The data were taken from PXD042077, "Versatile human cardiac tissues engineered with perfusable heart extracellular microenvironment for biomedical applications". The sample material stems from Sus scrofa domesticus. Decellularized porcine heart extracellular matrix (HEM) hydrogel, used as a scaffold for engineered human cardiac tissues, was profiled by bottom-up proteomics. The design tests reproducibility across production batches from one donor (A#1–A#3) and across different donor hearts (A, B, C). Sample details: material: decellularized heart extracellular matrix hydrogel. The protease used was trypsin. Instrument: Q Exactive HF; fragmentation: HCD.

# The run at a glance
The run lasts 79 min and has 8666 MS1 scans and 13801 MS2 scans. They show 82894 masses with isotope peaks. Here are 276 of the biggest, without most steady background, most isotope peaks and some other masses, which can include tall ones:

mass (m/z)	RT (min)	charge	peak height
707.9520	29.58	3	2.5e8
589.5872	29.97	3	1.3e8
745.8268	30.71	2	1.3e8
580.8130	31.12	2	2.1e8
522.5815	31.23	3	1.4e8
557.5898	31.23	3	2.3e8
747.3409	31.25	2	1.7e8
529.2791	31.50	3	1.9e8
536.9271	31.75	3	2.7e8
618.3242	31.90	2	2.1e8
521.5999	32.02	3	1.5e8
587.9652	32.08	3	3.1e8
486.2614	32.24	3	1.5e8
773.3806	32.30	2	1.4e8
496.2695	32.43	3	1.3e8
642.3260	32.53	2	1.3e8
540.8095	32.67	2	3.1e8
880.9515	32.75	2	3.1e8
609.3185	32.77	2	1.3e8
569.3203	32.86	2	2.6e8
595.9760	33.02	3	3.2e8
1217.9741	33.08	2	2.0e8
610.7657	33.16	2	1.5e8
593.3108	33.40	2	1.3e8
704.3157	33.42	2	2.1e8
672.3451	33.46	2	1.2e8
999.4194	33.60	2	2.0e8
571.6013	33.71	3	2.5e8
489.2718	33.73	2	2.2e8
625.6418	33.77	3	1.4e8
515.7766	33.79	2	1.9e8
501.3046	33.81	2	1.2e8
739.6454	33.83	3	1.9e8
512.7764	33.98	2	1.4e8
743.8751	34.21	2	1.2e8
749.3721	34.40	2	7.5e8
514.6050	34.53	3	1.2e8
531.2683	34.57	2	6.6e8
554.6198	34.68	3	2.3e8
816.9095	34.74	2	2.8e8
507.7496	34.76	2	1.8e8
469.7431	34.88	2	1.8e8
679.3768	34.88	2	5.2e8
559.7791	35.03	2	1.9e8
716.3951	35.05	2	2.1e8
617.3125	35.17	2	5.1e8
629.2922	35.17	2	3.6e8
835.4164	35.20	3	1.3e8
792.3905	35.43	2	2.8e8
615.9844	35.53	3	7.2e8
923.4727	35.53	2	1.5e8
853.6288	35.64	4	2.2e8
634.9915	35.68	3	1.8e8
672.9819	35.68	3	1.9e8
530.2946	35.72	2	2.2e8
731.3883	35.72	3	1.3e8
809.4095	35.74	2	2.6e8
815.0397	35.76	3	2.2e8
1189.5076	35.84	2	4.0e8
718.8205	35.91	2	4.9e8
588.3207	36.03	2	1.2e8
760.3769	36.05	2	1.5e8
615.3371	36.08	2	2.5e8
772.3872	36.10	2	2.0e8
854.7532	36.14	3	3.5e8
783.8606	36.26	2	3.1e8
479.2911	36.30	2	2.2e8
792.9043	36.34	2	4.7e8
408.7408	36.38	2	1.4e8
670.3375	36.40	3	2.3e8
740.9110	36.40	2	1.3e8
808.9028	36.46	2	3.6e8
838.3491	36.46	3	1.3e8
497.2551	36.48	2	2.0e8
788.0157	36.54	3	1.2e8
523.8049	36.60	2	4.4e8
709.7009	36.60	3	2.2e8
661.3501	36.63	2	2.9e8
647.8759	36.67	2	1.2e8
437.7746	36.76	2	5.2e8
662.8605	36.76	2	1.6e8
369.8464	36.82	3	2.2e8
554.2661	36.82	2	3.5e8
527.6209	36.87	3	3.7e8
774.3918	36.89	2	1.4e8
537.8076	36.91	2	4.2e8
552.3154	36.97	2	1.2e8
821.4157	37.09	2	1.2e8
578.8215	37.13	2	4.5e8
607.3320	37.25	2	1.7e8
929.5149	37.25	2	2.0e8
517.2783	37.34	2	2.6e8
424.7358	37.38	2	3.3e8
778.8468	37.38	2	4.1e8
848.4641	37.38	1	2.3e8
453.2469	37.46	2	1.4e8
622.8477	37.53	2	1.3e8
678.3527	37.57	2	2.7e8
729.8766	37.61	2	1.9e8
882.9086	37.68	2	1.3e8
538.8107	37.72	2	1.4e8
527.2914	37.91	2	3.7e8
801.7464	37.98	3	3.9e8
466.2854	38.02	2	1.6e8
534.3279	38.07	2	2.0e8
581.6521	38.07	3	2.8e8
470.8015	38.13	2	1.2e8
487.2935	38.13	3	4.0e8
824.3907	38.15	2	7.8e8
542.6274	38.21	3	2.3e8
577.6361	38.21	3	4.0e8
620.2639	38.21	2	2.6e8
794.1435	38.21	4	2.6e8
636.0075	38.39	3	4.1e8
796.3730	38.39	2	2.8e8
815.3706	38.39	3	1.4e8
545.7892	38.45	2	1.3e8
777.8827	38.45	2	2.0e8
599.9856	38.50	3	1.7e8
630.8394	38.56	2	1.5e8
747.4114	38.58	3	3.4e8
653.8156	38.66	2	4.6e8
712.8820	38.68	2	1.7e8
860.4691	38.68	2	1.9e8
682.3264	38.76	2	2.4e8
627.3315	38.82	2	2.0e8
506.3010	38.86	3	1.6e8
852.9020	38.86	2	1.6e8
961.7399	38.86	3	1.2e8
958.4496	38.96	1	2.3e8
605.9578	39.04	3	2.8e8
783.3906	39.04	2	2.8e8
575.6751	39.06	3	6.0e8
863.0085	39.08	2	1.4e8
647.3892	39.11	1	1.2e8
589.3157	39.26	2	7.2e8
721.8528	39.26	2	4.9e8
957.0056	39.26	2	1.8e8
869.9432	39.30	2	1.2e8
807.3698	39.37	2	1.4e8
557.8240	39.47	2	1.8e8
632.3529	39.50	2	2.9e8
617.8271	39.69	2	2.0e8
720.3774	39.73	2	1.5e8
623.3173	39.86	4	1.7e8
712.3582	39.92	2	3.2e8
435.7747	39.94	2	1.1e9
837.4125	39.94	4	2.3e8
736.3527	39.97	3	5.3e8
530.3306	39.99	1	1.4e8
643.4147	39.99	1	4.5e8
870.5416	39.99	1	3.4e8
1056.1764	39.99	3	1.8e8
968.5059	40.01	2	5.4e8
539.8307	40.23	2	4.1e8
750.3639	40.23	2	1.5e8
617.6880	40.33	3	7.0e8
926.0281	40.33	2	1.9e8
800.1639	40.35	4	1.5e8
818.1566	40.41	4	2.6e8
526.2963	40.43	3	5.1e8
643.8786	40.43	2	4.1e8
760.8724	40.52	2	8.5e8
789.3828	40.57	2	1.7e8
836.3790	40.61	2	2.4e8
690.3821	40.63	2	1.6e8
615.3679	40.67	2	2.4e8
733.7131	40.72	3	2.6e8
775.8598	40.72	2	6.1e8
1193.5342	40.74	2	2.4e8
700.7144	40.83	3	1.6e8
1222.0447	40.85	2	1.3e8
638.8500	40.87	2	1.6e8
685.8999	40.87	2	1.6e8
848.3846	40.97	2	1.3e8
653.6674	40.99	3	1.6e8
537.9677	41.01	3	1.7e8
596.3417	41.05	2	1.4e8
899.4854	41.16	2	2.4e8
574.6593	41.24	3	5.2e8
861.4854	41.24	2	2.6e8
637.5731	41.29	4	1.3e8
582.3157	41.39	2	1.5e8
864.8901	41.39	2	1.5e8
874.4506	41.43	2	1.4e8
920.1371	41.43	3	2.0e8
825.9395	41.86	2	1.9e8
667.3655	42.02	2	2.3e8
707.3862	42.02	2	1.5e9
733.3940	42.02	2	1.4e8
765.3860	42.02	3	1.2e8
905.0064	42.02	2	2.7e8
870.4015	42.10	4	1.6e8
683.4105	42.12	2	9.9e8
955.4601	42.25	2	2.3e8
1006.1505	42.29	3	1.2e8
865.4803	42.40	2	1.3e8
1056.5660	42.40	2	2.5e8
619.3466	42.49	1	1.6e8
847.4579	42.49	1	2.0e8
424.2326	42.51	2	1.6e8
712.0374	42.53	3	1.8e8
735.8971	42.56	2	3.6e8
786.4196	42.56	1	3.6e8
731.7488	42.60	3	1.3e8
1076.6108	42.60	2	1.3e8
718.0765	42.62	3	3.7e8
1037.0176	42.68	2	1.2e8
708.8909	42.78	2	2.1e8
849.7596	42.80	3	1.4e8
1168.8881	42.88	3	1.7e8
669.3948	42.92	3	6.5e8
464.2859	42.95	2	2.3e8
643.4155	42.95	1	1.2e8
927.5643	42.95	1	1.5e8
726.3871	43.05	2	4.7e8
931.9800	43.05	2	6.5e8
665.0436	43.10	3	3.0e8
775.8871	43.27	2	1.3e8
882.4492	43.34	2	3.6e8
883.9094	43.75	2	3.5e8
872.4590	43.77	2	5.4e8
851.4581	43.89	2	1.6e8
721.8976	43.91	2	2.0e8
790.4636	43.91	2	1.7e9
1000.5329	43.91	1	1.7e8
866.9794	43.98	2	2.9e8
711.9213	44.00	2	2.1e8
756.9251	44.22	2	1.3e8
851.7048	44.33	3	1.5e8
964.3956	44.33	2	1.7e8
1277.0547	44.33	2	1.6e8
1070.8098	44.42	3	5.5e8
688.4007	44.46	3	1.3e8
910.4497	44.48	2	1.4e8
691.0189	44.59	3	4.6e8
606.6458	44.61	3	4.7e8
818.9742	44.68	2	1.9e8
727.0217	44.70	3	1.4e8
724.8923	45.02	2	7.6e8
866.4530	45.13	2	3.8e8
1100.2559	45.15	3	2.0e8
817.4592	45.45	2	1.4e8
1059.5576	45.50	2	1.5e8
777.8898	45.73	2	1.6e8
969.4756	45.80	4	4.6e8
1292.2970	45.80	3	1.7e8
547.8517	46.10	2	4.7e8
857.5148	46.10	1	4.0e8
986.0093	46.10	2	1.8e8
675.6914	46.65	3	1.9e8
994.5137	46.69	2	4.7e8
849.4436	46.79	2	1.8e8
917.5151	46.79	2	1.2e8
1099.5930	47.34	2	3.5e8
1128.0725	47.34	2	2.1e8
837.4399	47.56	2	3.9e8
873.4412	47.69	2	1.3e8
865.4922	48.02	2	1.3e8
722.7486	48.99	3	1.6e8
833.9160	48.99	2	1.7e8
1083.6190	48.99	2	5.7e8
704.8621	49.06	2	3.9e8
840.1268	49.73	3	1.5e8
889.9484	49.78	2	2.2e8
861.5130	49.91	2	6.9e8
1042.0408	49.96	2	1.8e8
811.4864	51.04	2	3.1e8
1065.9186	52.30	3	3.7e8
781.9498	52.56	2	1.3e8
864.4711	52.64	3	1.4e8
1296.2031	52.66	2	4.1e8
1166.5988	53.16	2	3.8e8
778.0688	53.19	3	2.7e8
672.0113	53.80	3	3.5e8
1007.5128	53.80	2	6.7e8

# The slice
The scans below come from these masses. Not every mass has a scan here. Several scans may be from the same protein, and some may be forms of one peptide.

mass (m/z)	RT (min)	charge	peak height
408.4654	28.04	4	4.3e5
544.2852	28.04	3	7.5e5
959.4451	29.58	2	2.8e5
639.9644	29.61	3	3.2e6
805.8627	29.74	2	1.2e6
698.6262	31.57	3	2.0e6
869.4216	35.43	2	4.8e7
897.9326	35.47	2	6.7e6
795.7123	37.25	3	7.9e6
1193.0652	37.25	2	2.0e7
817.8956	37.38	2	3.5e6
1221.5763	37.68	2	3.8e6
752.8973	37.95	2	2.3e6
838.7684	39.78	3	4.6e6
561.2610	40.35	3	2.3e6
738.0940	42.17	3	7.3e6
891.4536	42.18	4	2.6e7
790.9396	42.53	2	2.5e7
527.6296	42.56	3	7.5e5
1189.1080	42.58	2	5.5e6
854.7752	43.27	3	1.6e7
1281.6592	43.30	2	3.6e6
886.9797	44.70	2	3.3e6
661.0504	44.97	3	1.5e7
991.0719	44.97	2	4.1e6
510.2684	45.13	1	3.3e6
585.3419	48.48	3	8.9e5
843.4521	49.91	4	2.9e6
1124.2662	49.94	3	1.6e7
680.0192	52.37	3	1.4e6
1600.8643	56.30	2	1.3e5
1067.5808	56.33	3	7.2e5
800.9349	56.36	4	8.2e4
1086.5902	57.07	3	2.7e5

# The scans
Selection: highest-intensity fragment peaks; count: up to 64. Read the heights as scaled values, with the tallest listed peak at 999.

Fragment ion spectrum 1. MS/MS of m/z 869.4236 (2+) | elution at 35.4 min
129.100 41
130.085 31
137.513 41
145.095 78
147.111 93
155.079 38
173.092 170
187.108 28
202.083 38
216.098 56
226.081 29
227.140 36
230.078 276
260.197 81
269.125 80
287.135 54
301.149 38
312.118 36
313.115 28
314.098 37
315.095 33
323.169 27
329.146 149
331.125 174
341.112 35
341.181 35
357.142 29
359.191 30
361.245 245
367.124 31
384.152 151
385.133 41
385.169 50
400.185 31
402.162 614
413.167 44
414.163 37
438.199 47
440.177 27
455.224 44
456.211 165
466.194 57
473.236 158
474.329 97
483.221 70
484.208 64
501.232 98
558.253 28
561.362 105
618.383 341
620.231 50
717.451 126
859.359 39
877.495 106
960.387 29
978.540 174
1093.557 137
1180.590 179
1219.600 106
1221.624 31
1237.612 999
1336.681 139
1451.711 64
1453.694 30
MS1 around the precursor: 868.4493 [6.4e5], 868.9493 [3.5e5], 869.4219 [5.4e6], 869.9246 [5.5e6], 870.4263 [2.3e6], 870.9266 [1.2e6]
Identified fragments: 147.111 = y1; 260.197 = y2; 361.245 = y3; 474.329 = y4; 561.362 = y5; 618.383 = y6; 717.451 = y7; 1093.557 = y10; 1180.590 = y11; 1237.612 = y12; 1336.681 = y13; 1451.711 = y14; 173.092 = b2; 287.135 = b3; 402.162 = b4; 501.232 = b5; 558.253 = b6; 130.085 = y1-NH3; 1219.600 = y12-H2O; 155.079 = b2-H2O; 269.125 = b3-H2O; 384.152 = b4-H2O; 385.133 = b4-NH3; 483.221 = b5-H2O; 484.208 = b5-NH3; 145.095 = a2; 473.236 = a5; 202.083 = int ND-CO; 216.098 = int TN; 230.078 = int ND; 313.115 = int TND-H2O; 329.146 = int NDV; 331.125 = int TND; 359.191 = int GSIT
Matches:
- ATNDVGSDTC(cam)VGSITLK	99%
From: Titin (A0A480SN35)

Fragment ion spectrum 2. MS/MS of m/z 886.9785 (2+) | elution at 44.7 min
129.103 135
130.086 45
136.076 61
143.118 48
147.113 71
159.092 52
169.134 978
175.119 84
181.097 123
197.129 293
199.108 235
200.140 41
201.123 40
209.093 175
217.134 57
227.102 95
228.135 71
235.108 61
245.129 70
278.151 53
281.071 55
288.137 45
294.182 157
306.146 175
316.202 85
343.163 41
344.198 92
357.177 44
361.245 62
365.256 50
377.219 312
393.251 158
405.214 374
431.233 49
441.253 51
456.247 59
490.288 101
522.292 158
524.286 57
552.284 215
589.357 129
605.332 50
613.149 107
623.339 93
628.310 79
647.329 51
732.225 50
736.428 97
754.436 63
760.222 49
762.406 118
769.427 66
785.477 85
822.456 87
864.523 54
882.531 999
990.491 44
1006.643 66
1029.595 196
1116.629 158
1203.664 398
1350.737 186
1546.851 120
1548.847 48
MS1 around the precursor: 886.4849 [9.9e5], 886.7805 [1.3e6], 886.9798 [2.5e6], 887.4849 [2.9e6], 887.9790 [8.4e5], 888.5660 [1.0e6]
Identified fragments: 147.113 = y1; 361.245 = y3; 490.288 = y4; 589.357 = y5; 785.477 = y7; 882.531 = y8; 1029.595 = y9; 1116.629 = y10; 1203.664 = y11; 1350.737 = y12; 1546.851 = y14; 822.456 = y15++; 227.102 = b2; 129.103 = y1-H2O; 130.086 = y1-NH3; 864.523 = y8-H2O; 209.093 = b2-H2O; 306.146 = b3-H2O; 405.214 = b4-H2O; 552.284 = b5-H2O; 199.108 = a2; 169.134 = int PV-CO; 197.129 = int PV; 217.134 = int FP-CO; 235.108 = int FS; 245.129 = int FP; 294.182 = int PPV; 344.198 = int PVF; 393.251 = int PPVV; 441.253 = int PPVF; 522.292 = int PPVVE; 623.339 = int PPVVET
Matches:
- EPPVFSSFPPVVETLK	99%
From: Titin (A0A480SN35)

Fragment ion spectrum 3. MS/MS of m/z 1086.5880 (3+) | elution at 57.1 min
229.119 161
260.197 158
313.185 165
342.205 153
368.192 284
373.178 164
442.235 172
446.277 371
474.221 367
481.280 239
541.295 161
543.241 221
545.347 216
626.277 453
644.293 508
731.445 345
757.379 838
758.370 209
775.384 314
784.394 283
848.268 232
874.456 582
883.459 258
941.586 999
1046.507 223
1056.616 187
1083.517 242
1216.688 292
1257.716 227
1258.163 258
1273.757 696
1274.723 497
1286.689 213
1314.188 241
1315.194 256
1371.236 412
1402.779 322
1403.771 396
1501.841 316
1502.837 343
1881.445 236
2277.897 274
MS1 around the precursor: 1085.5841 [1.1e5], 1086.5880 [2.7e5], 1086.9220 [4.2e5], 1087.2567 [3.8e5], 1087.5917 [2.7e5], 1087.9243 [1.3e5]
Identified fragments: 260.197 = y2; 446.277 = y3; 545.347 = y4; 731.445 = y6; 941.586 = y8; 1402.779 = y12; 1501.841 = y13; 373.178 = b3; 474.221 = b4; 775.384 = b7; 874.456 = b8; 1046.507 = b10; 543.241 = b5-H2O; 644.293 = b6-H2O; 757.379 = b7-H2O; 229.119 = int VE; 313.185 = int LQA; 342.205 = int VEL; 1403.771 = y12 isotope; 1502.837 = y13 isotope
Matches:
- (cam)-LSDTSTLVGDAVELQAVVEGFQPISVVWLK	40%
- something unlisted	60%
From: a variant or close relative of Titin (A0A480SN35), if the peptide is right

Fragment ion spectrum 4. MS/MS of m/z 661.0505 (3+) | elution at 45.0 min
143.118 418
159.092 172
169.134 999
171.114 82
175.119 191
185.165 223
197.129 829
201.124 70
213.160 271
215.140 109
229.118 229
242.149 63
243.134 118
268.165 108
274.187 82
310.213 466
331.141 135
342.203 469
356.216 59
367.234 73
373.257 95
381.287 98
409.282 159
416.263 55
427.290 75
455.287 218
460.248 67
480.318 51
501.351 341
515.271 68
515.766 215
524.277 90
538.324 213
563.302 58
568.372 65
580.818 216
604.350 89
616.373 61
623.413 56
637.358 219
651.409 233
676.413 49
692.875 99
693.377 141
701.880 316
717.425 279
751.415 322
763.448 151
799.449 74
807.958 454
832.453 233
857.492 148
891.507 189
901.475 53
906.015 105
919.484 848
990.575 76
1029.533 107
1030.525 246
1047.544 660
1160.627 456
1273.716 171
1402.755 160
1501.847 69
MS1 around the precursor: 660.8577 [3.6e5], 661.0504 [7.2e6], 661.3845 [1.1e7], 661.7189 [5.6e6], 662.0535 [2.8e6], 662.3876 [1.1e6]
Identified fragments: 175.119 = y1; 274.187 = y2; 373.257 = y3; 501.351 = y4; 616.373 = y5; 717.425 = y6; 832.453 = y7; 919.484 = y8; 460.248 = y8++; 1047.544 = y9; 524.277 = y9++; 1160.627 = y10; 580.818 = y10++; 1273.716 = y11; 637.358 = y11++; 1402.755 = y12; 701.880 = y12++; 751.415 = y13++; 807.958 = y14++; 857.492 = y15++; 906.015 = y16++; 604.350 = y16+++; 171.114 = b2; 268.165 = b3; 367.234 = b4; 480.318 = b5; 901.475 = y8-H2O; 1029.533 = y9-H2O; 1030.525 = y9-NH3; 515.271 = y9-H2O++; 515.766 = y9-NH3++; 692.875 = y12-H2O++; 799.449 = y14-NH3++; 143.118 = a2; 169.134 = int PV-CO; 185.165 = int VL-CO; 197.129 = int PV; 201.124 = int VE-CO; 213.160 = int VL; 215.140 = int EL-CO; 229.118 = int VE; 242.149 = int LQ; 243.134 = int EL; 310.213 = int LPV; 342.203 = int LVE; 356.216 = int ELL; 409.282 = int PVLV; 455.287 = int LVEL; 538.324 = int PVLVE; 651.409 = int PVLVEL; 693.377 = y12-H2O++ isotope
Matches:
- GLPVLVELLQSDTDKVVR	99%
From: ARVCF delta catenin family member (ARVCF, A0A4X1UPB5)

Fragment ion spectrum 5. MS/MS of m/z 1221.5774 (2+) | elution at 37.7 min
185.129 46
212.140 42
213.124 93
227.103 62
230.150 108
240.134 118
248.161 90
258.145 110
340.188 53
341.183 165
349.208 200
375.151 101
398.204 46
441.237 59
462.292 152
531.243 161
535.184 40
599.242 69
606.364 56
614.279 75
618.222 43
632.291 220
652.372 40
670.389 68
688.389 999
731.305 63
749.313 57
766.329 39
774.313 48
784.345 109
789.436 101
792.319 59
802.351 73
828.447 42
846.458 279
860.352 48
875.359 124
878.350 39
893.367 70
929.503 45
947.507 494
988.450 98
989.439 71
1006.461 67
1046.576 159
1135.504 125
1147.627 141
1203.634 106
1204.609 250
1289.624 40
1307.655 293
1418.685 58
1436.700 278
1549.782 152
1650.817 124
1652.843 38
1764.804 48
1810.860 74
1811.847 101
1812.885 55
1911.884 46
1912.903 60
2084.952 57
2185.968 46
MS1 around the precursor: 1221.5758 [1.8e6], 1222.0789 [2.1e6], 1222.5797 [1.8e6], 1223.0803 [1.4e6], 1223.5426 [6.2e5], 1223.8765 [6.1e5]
Identified fragments: 248.161 = y2; 349.208 = y3; 462.292 = y4; 688.389 = y6; 789.436 = y7; 846.458 = y8; 947.507 = y9; 1046.576 = y10; 1147.627 = y11; 1307.655 = y12; 1436.700 = y13; 1549.782 = y14; 1650.817 = y15; 1810.860 = y16; 258.145 = b2; 531.243 = b5; 632.291 = b6; 792.319 = b7; 893.367 = b8; 1006.461 = b9; 1135.504 = b10; 828.447 = y8-H2O; 929.503 = y9-H2O; 1418.685 = y13-H2O; 240.134 = b2-H2O; 341.183 = b3-H2O; 398.204 = b4-H2O; 614.279 = b6-H2O; 774.313 = b7-H2O; 875.359 = b8-H2O; 988.450 = b9-H2O; 230.150 = a2; 227.103 = int PE; 340.188 = int PEL; 375.151 = int TTGD; 441.237 = int TPEL
Matches:
- (cam)-VTTGDTC(cam)TLEC(cam)TVTGTPELTTK	75%
- something unlisted	25%
From: Titin (A0A480SN35), if the peptide is right

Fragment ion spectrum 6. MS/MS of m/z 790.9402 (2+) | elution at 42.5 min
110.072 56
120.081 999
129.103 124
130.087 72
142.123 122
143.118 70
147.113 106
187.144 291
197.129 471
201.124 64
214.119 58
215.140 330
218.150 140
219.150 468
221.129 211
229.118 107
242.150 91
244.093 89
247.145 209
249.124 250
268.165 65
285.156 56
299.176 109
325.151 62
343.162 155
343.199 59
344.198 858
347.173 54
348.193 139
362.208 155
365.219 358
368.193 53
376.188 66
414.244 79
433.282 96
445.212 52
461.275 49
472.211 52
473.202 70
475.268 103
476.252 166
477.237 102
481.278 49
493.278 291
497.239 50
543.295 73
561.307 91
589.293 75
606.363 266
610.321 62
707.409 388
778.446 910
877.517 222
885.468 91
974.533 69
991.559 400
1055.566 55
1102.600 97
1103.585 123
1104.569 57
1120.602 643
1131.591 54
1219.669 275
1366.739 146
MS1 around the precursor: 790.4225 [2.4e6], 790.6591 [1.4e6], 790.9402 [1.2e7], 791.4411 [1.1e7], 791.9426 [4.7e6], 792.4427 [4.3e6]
Identified fragments: 147.113 = y1; 218.150 = y2; 365.219 = y3; 493.278 = y4; 606.363 = y5; 707.409 = y6; 778.446 = y7; 877.517 = y8; 991.559 = y9; 1120.602 = y10; 1219.669 = y11; 1366.739 = y12; 215.140 = b2; 362.208 = b3; 461.275 = b4; 129.103 = y1-H2O; 130.087 = y1-NH3; 201.124 = y2-NH3; 348.193 = y3-NH3; 475.268 = y4-H2O; 476.252 = y4-NH3; 974.533 = y9-NH3; 1102.600 = y10-H2O; 1103.585 = y10-NH3; 197.129 = b2-H2O; 344.198 = b3-H2O; 187.144 = a2; 433.282 = a4; 214.119 = int NV; 219.150 = int FV-CO; 221.129 = int TF-CO; 229.118 = int VE; 242.150 = int LQ; 244.093 = int EN; 247.145 = int FV; 249.124 = int TF; 285.156 = int NVA; 325.151 = int VEN-H2O; 343.162 = int VEN; 343.199 = int TLQ; 347.173 = int QFA; 376.188 = int FVE; 477.237 = int TFVE; 120.081 = imm. F
Matches:
- ITFVENVATLQFAK	99%
From: Titin (A0A480SN35)

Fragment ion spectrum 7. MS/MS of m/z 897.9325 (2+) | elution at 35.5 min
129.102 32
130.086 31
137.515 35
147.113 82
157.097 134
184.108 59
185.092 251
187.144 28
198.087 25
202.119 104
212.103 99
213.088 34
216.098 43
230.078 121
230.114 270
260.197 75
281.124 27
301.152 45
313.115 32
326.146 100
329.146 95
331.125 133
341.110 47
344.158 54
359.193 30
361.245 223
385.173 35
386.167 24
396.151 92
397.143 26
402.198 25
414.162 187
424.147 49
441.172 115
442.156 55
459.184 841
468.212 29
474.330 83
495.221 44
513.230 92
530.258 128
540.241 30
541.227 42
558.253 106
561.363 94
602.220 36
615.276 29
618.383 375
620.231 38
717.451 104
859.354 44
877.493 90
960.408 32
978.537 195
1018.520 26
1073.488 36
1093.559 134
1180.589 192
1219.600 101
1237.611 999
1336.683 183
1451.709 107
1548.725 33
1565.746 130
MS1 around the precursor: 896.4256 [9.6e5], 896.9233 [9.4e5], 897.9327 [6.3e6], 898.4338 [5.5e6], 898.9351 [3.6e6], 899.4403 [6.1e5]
Identified fragments: no ion series assigned
Matches: no peptide assigned

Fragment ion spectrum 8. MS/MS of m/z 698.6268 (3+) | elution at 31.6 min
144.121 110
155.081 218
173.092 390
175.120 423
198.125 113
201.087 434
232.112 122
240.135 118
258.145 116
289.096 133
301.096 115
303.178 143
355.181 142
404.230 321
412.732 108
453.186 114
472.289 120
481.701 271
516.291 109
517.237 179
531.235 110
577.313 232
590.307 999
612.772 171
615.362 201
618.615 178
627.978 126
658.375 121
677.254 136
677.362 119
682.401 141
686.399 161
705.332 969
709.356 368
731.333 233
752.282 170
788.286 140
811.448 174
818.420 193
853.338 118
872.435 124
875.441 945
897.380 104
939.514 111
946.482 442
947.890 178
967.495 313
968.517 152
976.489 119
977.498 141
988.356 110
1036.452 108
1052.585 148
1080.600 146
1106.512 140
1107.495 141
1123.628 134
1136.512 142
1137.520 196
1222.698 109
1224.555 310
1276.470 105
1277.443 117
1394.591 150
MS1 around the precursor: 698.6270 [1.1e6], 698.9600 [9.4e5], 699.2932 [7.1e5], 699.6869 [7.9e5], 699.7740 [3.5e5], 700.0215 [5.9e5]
Identified fragments: 175.120 = y1; 303.178 = y3; 404.230 = y4; 590.307 = y5; 705.332 = y6; 818.420 = y7; 875.441 = y8; 946.482 = y9; 1106.512 = y10; 1394.591 = y12; 201.087 = b2; 988.356 = b8; 1276.470 = b11; 173.092 = a2; 289.096 = int C(cam)Q
Matches:
- AETTC(cam)HC(cam)QC(cam)AGIDWTGAR	99%
From: Resistin (RETN, Q6QR67)

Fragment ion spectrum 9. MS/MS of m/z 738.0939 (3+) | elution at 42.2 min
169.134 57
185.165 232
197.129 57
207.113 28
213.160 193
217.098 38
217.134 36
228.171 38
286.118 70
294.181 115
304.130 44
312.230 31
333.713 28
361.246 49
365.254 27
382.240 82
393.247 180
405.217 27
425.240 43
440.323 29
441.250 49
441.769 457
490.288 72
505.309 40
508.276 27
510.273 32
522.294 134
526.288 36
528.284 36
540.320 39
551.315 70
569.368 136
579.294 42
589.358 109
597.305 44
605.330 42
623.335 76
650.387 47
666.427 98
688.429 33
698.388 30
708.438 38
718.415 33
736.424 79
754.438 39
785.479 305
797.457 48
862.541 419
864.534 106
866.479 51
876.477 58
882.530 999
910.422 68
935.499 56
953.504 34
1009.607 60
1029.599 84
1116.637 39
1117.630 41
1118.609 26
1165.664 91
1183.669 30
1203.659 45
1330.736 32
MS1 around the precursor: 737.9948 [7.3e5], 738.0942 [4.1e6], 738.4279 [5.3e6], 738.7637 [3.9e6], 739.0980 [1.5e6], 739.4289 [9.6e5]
Relative to scan 2, this peptide measures about 439.32 Da heavier. The peaks in common include that scan's y3, y4, y5, y7, y8, y9, y10 and y11.
Identified fragments: 361.246 = y3; 490.288 = y4; 589.358 = y5; 688.429 = y6; 785.479 = y7; 393.247 = y7++; 882.530 = y8; 441.769 = y8++; 1029.599 = y9; 1116.637 = y10; 1203.659 = y11; 213.160 = b2; 312.230 = b3; 440.323 = b4; 569.368 = b5; 333.713 = b6++; 382.240 = b7++; 862.541 = b8; 1009.607 = b9; 505.309 = b9++; 1183.669 = b11; 1330.736 = b12; 1165.664 = b11-H2O; 185.165 = a2; 169.134 = int PV-CO; 197.129 = int PV; 228.171 = int VK; 294.181 = int PPV; 425.240 = int PVVE; 441.250 = int PPVF; 522.294 = int PPVVE; 526.288 = int PVVET; 528.284 = int PPVFS
Matches:
- VIVKEPPVFSSFPPVVETLK	99%
From: Titin (A0A480SN35)

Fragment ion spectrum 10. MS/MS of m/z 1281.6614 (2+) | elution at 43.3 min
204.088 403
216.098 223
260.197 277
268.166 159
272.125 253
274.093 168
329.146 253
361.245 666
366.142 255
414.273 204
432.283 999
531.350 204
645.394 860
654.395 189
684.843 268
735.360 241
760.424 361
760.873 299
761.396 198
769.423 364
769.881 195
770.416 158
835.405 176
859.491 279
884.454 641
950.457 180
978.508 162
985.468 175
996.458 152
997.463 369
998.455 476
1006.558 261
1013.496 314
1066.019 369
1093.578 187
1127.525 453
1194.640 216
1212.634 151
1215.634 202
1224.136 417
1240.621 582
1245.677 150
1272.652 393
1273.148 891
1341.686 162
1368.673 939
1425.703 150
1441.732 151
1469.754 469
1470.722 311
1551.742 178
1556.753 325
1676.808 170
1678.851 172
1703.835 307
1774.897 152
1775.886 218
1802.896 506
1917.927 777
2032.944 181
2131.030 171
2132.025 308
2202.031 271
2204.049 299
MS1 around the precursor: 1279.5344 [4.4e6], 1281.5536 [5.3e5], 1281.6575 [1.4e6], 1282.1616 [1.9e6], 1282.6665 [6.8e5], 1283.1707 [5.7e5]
Identified fragments: 260.197 = y2; 361.245 = y3; 432.283 = y4; 531.350 = y5; 645.394 = y6; 760.424 = y7; 859.491 = y8; 1006.558 = y9; 1093.578 = y10; 1194.640 = y11; 1678.851 = y15; 1224.136 = y22++; 272.125 = b3; 654.395 = b6; 769.423 = b7; 884.454 = b8; 1013.496 = b9; 1127.525 = b10; 1240.621 = b11; 1368.673 = b12; 684.843 = b12++; 735.360 = b13++; 1556.753 = b14; 1703.835 = b15; 1802.896 = b16; 1917.927 = b17; 2131.030 = b19; 1066.019 = b19++; 414.273 = y4-H2O; 1775.886 = y16-H2O; 1215.634 = y22-NH3++; 996.458 = b9-NH3; 769.881 = b14-H2O++; 950.457 = b17-H2O++; 1774.897 = a16; 1272.652 = parent-H2O++; 1273.148 = parent-NH3++; 329.146 = int VDN; 2132.025 = b19 isotope
Matches:
- DGVLLRDDENLQTSFVDNVATLK	99%
From: Titin (A0A480SN35)

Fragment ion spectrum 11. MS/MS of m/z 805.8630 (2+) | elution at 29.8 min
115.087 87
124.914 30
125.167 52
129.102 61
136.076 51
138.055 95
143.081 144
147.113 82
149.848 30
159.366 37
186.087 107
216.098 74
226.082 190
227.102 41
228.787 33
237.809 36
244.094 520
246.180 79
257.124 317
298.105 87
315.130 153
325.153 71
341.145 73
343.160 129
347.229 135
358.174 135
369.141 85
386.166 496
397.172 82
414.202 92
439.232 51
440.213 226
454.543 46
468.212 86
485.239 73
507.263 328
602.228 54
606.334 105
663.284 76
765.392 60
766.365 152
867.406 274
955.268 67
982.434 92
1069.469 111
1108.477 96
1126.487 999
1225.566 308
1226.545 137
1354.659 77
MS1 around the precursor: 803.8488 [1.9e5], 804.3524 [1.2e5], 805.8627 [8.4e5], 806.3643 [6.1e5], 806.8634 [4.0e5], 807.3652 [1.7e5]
Identified fragments: 147.113 = y1; 246.180 = y2; 347.229 = y3; 507.263 = y4; 606.334 = y5; 766.365 = y6; 867.406 = y7; 982.434 = y8; 1069.469 = y9; 1126.487 = y10; 1225.566 = y11; 143.081 = b2; 257.124 = b3; 386.166 = b4; 485.239 = b5; 129.102 = y1-H2O; 1108.477 = y10-H2O; 369.141 = b4-NH3; 468.212 = b5-NH3; 115.087 = a2; 358.174 = a4; 186.087 = int AN; 216.098 = int NE-CO; 226.082 = int NE-H2O; 244.094 = int NE; 315.130 = int ANE; 325.153 = int NEV-H2O; 343.160 = int NEV; 414.202 = int ANEV
Matches:
- AANEVGSDTC(cam)VC(cam)TVK	99%
From: Titin (A0A480SN35)

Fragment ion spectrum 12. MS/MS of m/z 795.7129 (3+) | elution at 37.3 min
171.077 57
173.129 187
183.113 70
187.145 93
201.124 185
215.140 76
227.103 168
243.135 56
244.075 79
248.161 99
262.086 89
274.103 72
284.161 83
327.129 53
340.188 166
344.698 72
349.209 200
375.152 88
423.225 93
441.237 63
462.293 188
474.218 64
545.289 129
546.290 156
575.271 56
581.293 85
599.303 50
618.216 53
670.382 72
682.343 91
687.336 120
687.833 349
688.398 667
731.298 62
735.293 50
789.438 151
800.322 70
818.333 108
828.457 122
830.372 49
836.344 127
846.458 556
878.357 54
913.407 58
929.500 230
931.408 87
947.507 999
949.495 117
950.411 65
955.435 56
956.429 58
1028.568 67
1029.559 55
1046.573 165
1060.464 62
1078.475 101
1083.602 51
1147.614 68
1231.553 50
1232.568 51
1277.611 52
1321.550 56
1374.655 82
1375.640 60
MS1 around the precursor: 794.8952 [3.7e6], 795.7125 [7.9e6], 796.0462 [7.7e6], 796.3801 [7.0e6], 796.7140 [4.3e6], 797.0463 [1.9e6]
Identified fragments: 248.161 = y2; 349.209 = y3; 462.293 = y4; 344.698 = y6++; 789.438 = y7; 846.458 = y8; 947.507 = y9; 1046.573 = y10; 1147.614 = y11; 201.124 = b2; 474.218 = b5; 575.271 = b6; 735.293 = b7; 836.344 = b8; 1078.475 = b10; 670.382 = y6-H2O; 929.500 = y9-H2O; 1028.568 = y10-H2O; 183.113 = b2-H2O; 284.161 = b3-H2O; 818.333 = b8-H2O; 1060.464 = b10-H2O; 1321.550 = b12-H2O; 173.129 = a2; 187.145 = int TL-CO; 215.140 = int TL; 227.103 = int PE; 243.135 = int LE; 244.075 = int TC(cam)-H2O; 262.086 = int TC(cam); 274.103 = int TGD; 340.188 = int PEL; 375.152 = int TTGD; 441.237 = int TPEL
Matches:
- VTTGDTC(cam)TLEC(cam)TVTGTPELTTK	99%
From: Titin (A0A480SN35)

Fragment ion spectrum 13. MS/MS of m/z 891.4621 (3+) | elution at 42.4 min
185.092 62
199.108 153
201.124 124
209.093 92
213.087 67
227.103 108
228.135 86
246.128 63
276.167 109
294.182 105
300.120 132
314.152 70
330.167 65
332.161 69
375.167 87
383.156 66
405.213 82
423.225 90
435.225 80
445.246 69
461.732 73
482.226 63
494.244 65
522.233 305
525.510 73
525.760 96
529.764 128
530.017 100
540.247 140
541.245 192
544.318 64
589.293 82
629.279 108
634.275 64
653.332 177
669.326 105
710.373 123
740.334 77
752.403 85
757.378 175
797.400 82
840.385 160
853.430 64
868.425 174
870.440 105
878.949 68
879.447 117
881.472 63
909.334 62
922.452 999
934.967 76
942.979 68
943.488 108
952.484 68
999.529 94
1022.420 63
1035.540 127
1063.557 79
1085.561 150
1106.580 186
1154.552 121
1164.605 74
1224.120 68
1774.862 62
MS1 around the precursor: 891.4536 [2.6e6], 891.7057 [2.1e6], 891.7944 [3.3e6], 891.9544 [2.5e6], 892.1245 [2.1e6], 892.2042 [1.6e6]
Identified fragments: 294.182 = y2; 423.225 = y3; 710.373 = y6; 922.452 = y8; 461.732 = y8++; 1035.540 = y9; 1106.580 = y10; 1774.862 = y15; 227.103 = b2; 405.213 = y3-H2O; 942.979 = y16-H2O++; 209.093 = b2-H2O; 540.247 = b5-H2O; 653.332 = b6-H2O; 752.403 = b7-H2O; 881.472 = b8-NH3; 199.108 = a2; 300.120 = int PDS; 314.152 = int PSF-H2O; 330.167 = int TVE; 332.161 = int PSF; 445.246 = int PSFL; 541.245 = int PEWQ; 544.318 = int PSFLV; 629.279 = int PDSTVE; 740.334 = int PEWQQA; 943.488 = y16-H2O++ isotope
Matches:
- EPPSFLVKPEWQQAIPDSTVEFK	90%
From: Titin (A0A480SN35)

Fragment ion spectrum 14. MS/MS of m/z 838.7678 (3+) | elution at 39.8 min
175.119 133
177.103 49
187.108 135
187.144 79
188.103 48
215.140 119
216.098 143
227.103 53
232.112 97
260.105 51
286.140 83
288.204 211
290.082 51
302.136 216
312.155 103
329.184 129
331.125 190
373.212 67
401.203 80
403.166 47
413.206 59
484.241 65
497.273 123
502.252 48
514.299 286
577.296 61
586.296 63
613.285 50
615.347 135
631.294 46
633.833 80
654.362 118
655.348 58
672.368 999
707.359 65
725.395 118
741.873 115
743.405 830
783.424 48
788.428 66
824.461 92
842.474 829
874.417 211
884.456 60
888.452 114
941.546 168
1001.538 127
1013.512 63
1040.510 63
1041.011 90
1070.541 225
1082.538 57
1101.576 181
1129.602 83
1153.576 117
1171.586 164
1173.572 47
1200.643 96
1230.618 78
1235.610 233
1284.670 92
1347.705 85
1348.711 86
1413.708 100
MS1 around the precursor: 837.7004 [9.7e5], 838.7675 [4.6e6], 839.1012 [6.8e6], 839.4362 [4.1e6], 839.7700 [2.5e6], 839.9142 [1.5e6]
Identified fragments: 175.119 = y1; 288.204 = y2; 514.299 = y4; 615.347 = y5; 672.368 = y6; 743.405 = y7; 842.474 = y8; 941.546 = y9; 1101.576 = y10; 1230.618 = y11; 187.108 = b2; 302.136 = b3; 401.203 = b4; 502.252 = b5; 631.294 = b6; 874.417 = b8; 1070.541 = b10; 1171.586 = b11; 586.296 = b11++; 1284.670 = b12; 1413.708 = b13; 707.359 = b13++; 497.273 = y4-NH3; 654.362 = y6-H2O; 655.348 = y6-NH3; 725.395 = y7-H2O; 824.461 = y8-H2O; 484.241 = b5-H2O; 613.285 = b6-H2O; 1153.576 = b11-H2O; 577.296 = b11-H2O++; 633.833 = b12-H2O++; 1040.510 = b20-H2O++; 1041.011 = b20-NH3++; 187.144 = int TL-CO; 215.140 = int TL; 227.103 = int PE; 232.112 = int C(cam)V-CO; 260.105 = int C(cam)V; 290.082 = int EC(cam); 312.155 = int DPV; 329.184 = int VAGT; 403.166 = int LEC(cam); 413.206 = int DPVT
Matches:
- SVDVTEKDPVTLEC(cam)VVAGTPELR	99%
From: Titin (A0A480SN35)

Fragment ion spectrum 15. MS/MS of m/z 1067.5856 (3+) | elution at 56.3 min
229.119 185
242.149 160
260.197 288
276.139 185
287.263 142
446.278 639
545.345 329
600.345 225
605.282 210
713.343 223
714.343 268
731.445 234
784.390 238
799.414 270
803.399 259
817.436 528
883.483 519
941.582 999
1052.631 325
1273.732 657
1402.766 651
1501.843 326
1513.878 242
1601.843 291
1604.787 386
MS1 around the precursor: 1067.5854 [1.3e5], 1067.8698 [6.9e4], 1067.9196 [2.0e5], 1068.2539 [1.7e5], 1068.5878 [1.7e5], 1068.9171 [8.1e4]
Identified fragments: 260.197 = y2; 446.278 = y3; 545.345 = y4; 731.445 = y6; 941.582 = y8; 1273.732 = y11; 1402.766 = y12; 1501.843 = y13; 605.282 = b6; 817.436 = b8; 600.345 = y10-NH3++; 799.414 = b8-H2O; 229.119 = int VE; 242.149 = int LQ
Matches:
- LSDTSTLVGDAVELQAVVEGFQPISVVWLK	90%
From: a variant or close relative of Titin (A0A480SN35)

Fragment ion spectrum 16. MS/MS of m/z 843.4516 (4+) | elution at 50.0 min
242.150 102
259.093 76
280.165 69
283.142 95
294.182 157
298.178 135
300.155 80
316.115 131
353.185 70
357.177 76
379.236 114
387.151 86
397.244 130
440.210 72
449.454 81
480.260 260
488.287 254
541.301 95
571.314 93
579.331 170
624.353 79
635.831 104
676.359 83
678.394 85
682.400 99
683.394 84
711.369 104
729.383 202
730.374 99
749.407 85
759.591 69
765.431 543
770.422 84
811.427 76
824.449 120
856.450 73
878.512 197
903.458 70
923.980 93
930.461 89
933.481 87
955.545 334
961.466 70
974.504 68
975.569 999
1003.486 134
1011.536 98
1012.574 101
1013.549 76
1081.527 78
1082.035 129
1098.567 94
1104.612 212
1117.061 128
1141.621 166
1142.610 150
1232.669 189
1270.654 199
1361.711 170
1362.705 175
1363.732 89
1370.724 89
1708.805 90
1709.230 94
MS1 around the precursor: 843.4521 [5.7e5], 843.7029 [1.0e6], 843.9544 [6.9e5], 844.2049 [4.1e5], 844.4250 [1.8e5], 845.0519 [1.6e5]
Identified fragments: 294.182 = y2; 480.260 = y3; 579.331 = y4; 678.394 = y5; 765.431 = y6; 878.512 = y7; 975.569 = y8; 488.287 = y8++; 1104.612 = y9; 1232.669 = y11; 1361.711 = y12; 811.427 = y30++++; 541.301 = b5; 729.383 = b7; 955.545 = b9; 1012.574 = b10; 1141.621 = b11; 571.314 = b11++; 1270.654 = b12; 635.831 = b12++; 1098.567 = b21++; 1363.732 = y25-NH3++; 711.369 = b7-H2O; 824.449 = b8-H2O; 676.359 = b13-H2O++; 242.150 = int QL; 259.093 = int EE; 280.165 = int PIS-H2O; 298.178 = int PIS; 300.155 = int IGE; 316.115 = int GEE; 357.177 = int EVQ; 387.151 = int EGAE; 397.244 = int PISV; 1362.705 = y12 isotope
Matches:
- KPSDISTIIGEEVQLQATVEGAEPISVVWFK	99%
From: Titin (A0A480SN35)

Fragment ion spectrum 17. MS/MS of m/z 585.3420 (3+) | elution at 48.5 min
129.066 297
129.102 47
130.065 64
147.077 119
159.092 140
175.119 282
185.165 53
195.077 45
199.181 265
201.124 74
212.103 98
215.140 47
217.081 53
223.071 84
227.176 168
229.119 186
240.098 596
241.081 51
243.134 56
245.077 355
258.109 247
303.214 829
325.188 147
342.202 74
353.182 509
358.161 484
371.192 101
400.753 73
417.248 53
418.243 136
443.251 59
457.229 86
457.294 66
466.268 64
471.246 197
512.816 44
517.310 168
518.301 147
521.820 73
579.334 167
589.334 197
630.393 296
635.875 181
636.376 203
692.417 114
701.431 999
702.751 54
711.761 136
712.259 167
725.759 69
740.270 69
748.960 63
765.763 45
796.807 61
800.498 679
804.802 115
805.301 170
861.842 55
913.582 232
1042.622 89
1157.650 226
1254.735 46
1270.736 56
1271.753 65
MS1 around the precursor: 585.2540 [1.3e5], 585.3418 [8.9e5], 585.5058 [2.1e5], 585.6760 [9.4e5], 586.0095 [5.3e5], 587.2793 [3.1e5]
Identified fragments: 175.119 = y1; 303.214 = y2; 418.243 = y3; 517.310 = y4; 630.393 = y5; 701.431 = y6; 800.498 = y7; 400.753 = y7++; 913.582 = y8; 457.294 = y8++; 1042.622 = y9; 521.820 = y9++; 1157.650 = y10; 579.334 = y10++; 1270.736 = y11; 635.875 = y11++; 692.417 = y12++; 748.960 = y13++; 258.109 = b2; 371.192 = b3; 512.816 = y9-H2O++; 240.098 = b2-H2O; 241.081 = b2-NH3; 353.182 = b3-H2O; 466.268 = b4-H2O; 199.181 = int LL-CO; 201.124 = int LD-CO; 215.140 = int EL-CO; 217.081 = int DE-CO; 227.176 = int LL; 229.119 = int LD; 243.134 = int EL; 245.077 = int DE; 342.202 = int LLD; 358.161 = int LDE; 457.229 = int DELV; 471.246 = int LLDE; 636.376 = y11++ isotope
Matches:
- EQLLLDELVALVDKR	99%
From: EH domain binding protein 1 (EHBP1, A0A8D1IMW8)

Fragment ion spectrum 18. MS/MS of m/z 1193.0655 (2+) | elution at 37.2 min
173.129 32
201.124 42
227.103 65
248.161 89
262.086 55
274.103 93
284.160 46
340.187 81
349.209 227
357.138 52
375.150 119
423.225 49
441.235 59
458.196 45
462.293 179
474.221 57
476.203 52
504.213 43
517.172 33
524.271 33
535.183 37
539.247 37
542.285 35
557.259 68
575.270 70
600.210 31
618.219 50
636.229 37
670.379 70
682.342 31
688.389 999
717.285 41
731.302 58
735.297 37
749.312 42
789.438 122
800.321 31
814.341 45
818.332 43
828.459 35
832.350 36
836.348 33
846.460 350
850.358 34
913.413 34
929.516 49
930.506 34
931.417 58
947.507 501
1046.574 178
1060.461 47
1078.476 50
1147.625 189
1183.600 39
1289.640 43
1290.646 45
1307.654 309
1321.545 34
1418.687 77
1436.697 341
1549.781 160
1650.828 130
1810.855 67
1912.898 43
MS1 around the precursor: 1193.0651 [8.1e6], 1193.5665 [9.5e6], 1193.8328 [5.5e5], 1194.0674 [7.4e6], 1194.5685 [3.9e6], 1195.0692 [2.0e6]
Same neutral mass as scan 12, at another charge and at about the same time. Recurring here: scan 12's y2, y3, y4, y7, y8, y9, y10 and y11.
Identified fragments: 248.161 = y2; 349.209 = y3; 462.293 = y4; 688.389 = y6; 789.438 = y7; 846.460 = y8; 947.507 = y9; 1046.574 = y10; 1147.625 = y11; 1307.654 = y12; 1436.697 = y13; 1549.781 = y14; 1650.828 = y15; 1810.855 = y16; 201.124 = b2; 474.221 = b5; 575.270 = b6; 735.297 = b7; 836.348 = b8; 1078.476 = b10; 670.379 = y6-H2O; 1289.640 = y12-H2O; 1418.687 = y13-H2O; 284.160 = b3-H2O; 557.259 = b6-H2O; 717.285 = b7-H2O; 818.332 = b8-H2O; 931.417 = b9-H2O; 1060.461 = b10-H2O; 1321.545 = b12-H2O; 173.129 = a2; 227.103 = int PE; 262.086 = int TC(cam); 274.103 = int TGD; 340.187 = int PEL; 375.150 = int TTGD; 441.235 = int TPEL; 504.213 = int C(cam)TLE; 542.285 = int PELTT; 1290.646 = y12-H2O isotope
Matches:
- VTTGDTC(cam)TLEC(cam)TVTGTPELTTK	99%
From: Titin (A0A480SN35)

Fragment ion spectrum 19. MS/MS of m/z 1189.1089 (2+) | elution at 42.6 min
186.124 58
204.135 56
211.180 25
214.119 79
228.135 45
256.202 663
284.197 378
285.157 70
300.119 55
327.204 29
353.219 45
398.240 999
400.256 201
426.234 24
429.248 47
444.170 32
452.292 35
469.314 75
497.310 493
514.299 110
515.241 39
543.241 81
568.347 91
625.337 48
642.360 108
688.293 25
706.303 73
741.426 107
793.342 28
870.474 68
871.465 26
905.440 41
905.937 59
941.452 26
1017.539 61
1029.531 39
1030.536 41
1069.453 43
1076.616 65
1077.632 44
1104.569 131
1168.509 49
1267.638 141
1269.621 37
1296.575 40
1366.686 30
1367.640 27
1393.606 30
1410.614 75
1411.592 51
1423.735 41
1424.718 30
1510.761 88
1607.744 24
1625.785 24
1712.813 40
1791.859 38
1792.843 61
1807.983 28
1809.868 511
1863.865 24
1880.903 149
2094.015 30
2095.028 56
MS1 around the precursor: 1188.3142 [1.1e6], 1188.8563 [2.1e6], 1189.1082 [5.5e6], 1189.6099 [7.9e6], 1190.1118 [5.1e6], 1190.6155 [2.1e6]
Identified fragments: 204.135 = y2; 400.256 = y4; 514.299 = y5; 642.360 = y6; 741.426 = y7; 870.474 = y8; 1017.539 = y9; 1104.569 = y10; 1267.638 = y11; 1423.735 = y13; 1510.761 = y14; 1625.785 = y15; 1712.813 = y16; 1809.868 = y17; 905.440 = y17++; 1880.903 = y18; 2094.015 = y20; 284.197 = b2; 398.240 = b3; 497.310 = b4; 568.347 = b5; 186.124 = y2-H2O; 625.337 = y6-NH3; 1791.859 = y17-H2O; 1792.843 = y17-NH3; 1863.865 = y18-NH3; 256.202 = a2; 469.314 = a4; 214.119 = int NV; 228.135 = int IN; 285.157 = int NVA; 300.119 = int PSD; 327.204 = int INV; 543.241 = int PSDSGV; 905.937 = y17++ isotope; 2095.028 = y20 isotope
Matches:
- (cam)-IINVAPSDSGVYSFEVQNPVGK	75%
- something unlisted	25%
From: Titin (A0A480SN35), if the peptide is right

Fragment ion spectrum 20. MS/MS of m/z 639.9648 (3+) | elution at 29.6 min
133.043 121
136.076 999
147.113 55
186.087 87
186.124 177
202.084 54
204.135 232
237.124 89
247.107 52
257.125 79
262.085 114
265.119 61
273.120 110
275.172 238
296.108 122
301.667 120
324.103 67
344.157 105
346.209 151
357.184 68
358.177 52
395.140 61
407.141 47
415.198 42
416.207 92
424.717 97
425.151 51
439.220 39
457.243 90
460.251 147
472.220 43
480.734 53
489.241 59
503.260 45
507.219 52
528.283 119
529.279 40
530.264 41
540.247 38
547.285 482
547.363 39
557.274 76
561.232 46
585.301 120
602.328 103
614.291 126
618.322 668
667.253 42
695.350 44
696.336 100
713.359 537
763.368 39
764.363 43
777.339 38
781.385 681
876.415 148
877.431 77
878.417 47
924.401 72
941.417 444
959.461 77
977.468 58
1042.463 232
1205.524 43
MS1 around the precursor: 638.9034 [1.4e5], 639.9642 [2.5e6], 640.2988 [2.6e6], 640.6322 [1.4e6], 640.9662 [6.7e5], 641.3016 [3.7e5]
Identified fragments: 147.113 = y1; 204.135 = y2; 275.172 = y3; 346.209 = y4; 460.251 = y5; 547.285 = y6; 618.322 = y7; 781.385 = y8; 941.417 = y9; 1042.463 = y10; 1205.524 = y11; 457.243 = b5; 528.283 = b6; 585.301 = b7; 713.359 = b8; 357.184 = b8++; 876.415 = b9; 977.468 = b10; 489.241 = b10++; 186.124 = y2-H2O; 529.279 = y6-H2O; 530.264 = y6-NH3; 763.368 = y8-H2O; 764.363 = y8-NH3; 924.401 = y9-NH3; 695.350 = b8-H2O; 696.336 = b8-NH3; 959.461 = b10-H2O; 186.087 = int GQ; 202.084 = int SN; 237.124 = int YT-CO; 247.107 = int YT-H2O; 257.125 = int AGQ; 262.085 = int TC(cam); 265.119 = int YT; 273.120 = int ASN; 296.108 = int C(cam)Y-CO; 324.103 = int C(cam)Y; 344.157 = int ASNA; 395.140 = int C(cam)YA; 407.141 = int YTC(cam)-H2O; 425.151 = int YTC(cam); 133.043 = imm. C(cam); 136.076 = imm. Y
Matches:
- VGKGDAGQYTC(cam)YASNAAGK	99%
From: Titin (A0A480SN35)

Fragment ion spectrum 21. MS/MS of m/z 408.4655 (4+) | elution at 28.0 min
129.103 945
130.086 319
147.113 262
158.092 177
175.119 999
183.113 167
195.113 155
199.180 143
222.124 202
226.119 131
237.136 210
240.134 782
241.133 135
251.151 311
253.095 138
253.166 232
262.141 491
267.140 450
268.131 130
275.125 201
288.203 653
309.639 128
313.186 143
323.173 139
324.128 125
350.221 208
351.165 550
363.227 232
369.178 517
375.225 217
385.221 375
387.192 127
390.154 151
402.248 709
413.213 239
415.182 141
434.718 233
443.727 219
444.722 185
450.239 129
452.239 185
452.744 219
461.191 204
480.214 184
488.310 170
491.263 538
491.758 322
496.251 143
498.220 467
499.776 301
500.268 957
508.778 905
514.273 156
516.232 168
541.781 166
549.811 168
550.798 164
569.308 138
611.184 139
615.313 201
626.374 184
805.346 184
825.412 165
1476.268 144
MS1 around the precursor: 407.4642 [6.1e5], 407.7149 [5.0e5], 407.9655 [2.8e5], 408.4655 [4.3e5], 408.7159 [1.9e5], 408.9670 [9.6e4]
Identified fragments: 175.119 = y1; 288.203 = y2; 402.248 = y3; 452.239 = y7++; 508.778 = y8++; 387.192 = b3; 516.232 = b4; 615.313 = b10++; 158.092 = y1-NH3; 385.221 = y3-NH3; 443.727 = y7-NH3++; 499.776 = y8-H2O++; 500.268 = y8-NH3++; 240.134 = b2-H2O; 369.178 = b3-H2O; 498.220 = b4-H2O; 541.781 = b9-H2O++
Matches:
- EKEEVIRESENIR	99%
From: Titin (A0A480SN35)

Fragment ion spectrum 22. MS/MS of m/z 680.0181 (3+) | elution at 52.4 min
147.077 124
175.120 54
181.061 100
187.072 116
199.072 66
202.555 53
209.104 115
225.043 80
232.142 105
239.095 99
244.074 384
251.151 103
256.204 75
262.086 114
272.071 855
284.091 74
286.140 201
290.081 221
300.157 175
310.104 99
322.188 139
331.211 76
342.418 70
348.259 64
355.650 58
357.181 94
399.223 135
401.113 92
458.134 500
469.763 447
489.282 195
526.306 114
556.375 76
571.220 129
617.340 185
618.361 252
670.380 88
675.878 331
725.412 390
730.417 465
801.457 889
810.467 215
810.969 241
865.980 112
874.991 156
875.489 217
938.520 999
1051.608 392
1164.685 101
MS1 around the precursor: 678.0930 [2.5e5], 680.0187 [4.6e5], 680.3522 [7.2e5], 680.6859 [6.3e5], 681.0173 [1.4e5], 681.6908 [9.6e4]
Identified fragments: 175.120 = y1; 232.142 = y2; 331.211 = y3; 489.282 = y5; 617.340 = y6; 730.417 = y7; 801.457 = y8; 938.520 = y9; 469.763 = y9++; 1051.608 = y10; 526.306 = y10++; 1164.685 = y11; 618.361 = y12++; 675.878 = y13++; 725.412 = y14++; 810.467 = y16++; 874.991 = y17++; 290.081 = b2; 865.980 = y17-H2O++; 272.071 = b2-H2O; 401.113 = b3-H2O; 458.134 = b4-H2O; 571.220 = b5-H2O; 262.086 = a2; 187.072 = int EG; 209.104 = int HA; 251.151 = int LH; 286.140 = int VDA; 300.157 = int EGL; 322.188 = int LHA; 399.223 = int EGLV; 810.969 = y16++ isotope; 875.489 = y17++ isotope
Matches:
- EC(cam)EGLVDALLHALQSAVGR	99%
From: ARVCF delta catenin family member (ARVCF, A0A4X1UPB5)

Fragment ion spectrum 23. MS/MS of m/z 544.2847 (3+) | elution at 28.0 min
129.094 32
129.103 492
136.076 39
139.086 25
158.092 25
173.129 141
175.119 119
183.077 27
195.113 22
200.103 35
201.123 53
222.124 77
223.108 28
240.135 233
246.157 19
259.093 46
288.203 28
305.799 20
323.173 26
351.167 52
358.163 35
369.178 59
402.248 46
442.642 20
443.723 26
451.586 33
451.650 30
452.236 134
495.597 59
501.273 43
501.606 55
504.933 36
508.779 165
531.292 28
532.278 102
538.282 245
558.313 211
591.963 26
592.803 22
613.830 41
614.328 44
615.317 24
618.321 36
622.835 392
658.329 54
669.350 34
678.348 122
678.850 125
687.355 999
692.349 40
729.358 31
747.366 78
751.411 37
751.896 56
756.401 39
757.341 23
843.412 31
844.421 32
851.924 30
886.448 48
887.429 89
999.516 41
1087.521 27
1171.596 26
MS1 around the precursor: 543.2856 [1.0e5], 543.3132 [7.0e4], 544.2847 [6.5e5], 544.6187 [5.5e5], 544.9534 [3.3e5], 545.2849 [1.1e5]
Same neutral mass as scan 21, in a different charge state and at about the same time. Shared peaks include scan 21's y1, y2, y3, y7++ and y8++.
Identified fragments: 175.119 = y1; 288.203 = y2; 402.248 = y3; 531.292 = y4; 618.321 = y5; 747.366 = y6; 452.236 = y7++; 508.779 = y8++; 558.313 = y9++; 622.835 = y10++; 687.355 = y11++; 751.411 = y12++; 501.273 = y12+++; 158.092 = y1-NH3; 729.358 = y6-H2O; 886.448 = y7-NH3; 443.723 = y7-NH3++; 999.516 = y8-NH3; 613.830 = y10-H2O++; 614.328 = y10-NH3++; 678.348 = y11-H2O++; 678.850 = y11-NH3++; 240.135 = b2-H2O; 369.178 = b3-H2O; 538.282 = parent-H2O+++; 259.093 = int EE; 358.163 = int EEV; 501.606 = y12+++ isotope
Matches:
- EKEEVIRESENIR	99%
From: Titin (A0A480SN35)

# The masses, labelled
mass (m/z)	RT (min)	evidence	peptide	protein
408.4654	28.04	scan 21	EKEEVIRESENIR	Titin (A0A480SN35)
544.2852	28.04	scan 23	EKEEVIRESENIR	Titin (A0A480SN35)
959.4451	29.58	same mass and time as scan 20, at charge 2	VGKGDAGQYTC(cam)YASNAAGK	Titin (A0A480SN35)
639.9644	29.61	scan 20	VGKGDAGQYTC(cam)YASNAAGK	Titin (A0A480SN35)
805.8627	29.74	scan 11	AANEVGSDTC(cam)VC(cam)TVK	Titin (A0A480SN35)
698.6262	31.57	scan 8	AETTC(cam)HC(cam)QC(cam)AGIDWTGAR	RETN
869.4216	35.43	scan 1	ATNDVGSDTC(cam)VGSITLK	Titin (A0A480SN35)
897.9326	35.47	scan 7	unassigned	-
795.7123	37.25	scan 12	VTTGDTC(cam)TLEC(cam)TVTGTPELTTK	Titin (A0A480SN35)
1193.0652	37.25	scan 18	VTTGDTC(cam)TLEC(cam)TVTGTPELTTK	Titin (A0A480SN35)
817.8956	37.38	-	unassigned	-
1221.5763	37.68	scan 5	(cam)-VTTGDTC(cam)TLEC(cam)TVTGTPELTTK (uncertain)	Titin (A0A480SN35), if the peptide is right
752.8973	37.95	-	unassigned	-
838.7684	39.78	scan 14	SVDVTEKDPVTLEC(cam)VVAGTPELR	Titin (A0A480SN35)
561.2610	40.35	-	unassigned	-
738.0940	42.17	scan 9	VIVKEPPVFSSFPPVVETLK	Titin (A0A480SN35)
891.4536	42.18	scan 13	EPPSFLVKPEWQQAIPDSTVEFK	Titin (A0A480SN35)
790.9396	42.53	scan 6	ITFVENVATLQFAK	Titin (A0A480SN35)
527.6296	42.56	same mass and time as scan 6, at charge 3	ITFVENVATLQFAK	Titin (A0A480SN35)
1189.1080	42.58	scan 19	(cam)-IINVAPSDSGVYSFEVQNPVGK (uncertain)	Titin (A0A480SN35), if the peptide is right
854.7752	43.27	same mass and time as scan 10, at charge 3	DGVLLRDDENLQTSFVDNVATLK	Titin (A0A480SN35)
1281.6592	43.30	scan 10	DGVLLRDDENLQTSFVDNVATLK	Titin (A0A480SN35)
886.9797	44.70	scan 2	EPPVFSSFPPVVETLK	Titin (A0A480SN35)
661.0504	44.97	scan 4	GLPVLVELLQSDTDKVVR	ARVCF
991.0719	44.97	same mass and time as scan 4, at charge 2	GLPVLVELLQSDTDKVVR	ARVCF
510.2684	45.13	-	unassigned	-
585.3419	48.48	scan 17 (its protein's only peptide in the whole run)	EQLLLDELVALVDKR	EHBP1 (rests on one peptide)
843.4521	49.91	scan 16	KPSDISTIIGEEVQLQATVEGAEPISVVWFK	Titin (A0A480SN35)
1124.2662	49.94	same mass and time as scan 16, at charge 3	KPSDISTIIGEEVQLQATVEGAEPISVVWFK	Titin (A0A480SN35)
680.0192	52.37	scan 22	EC(cam)EGLVDALLHALQSAVGR	ARVCF
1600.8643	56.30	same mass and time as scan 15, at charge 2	LSDTSTLVGDAVELQAVVEGFQPISVVWLK	a variant or close relative of Titin (A0A480SN35)
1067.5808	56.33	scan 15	LSDTSTLVGDAVELQAVVEGFQPISVVWLK	a variant or close relative of Titin (A0A480SN35)
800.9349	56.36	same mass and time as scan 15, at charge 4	LSDTSTLVGDAVELQAVVEGFQPISVVWLK	a variant or close relative of Titin (A0A480SN35)
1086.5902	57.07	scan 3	(cam)-LSDTSTLVGDAVELQAVVEGFQPISVVWLK (only a guess)	a variant or close relative of Titin (A0A480SN35), if the peptide is right

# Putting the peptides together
- Scans 1, 2, 6, 9, 10, 11, 12, 13, 14, 15, 16, 18, 20, 21 and 23: 13 peptides of Titin (A0A480SN35) or of its close relatives. Scans 3, 5 and 19 may belong here too.
- Scans 4 and 22: 2 peptides of ARVCF delta catenin family member (ARVCF, A0A4X1UPB5). These scans cover residues 540-558 and 708-725 of its 961 residues.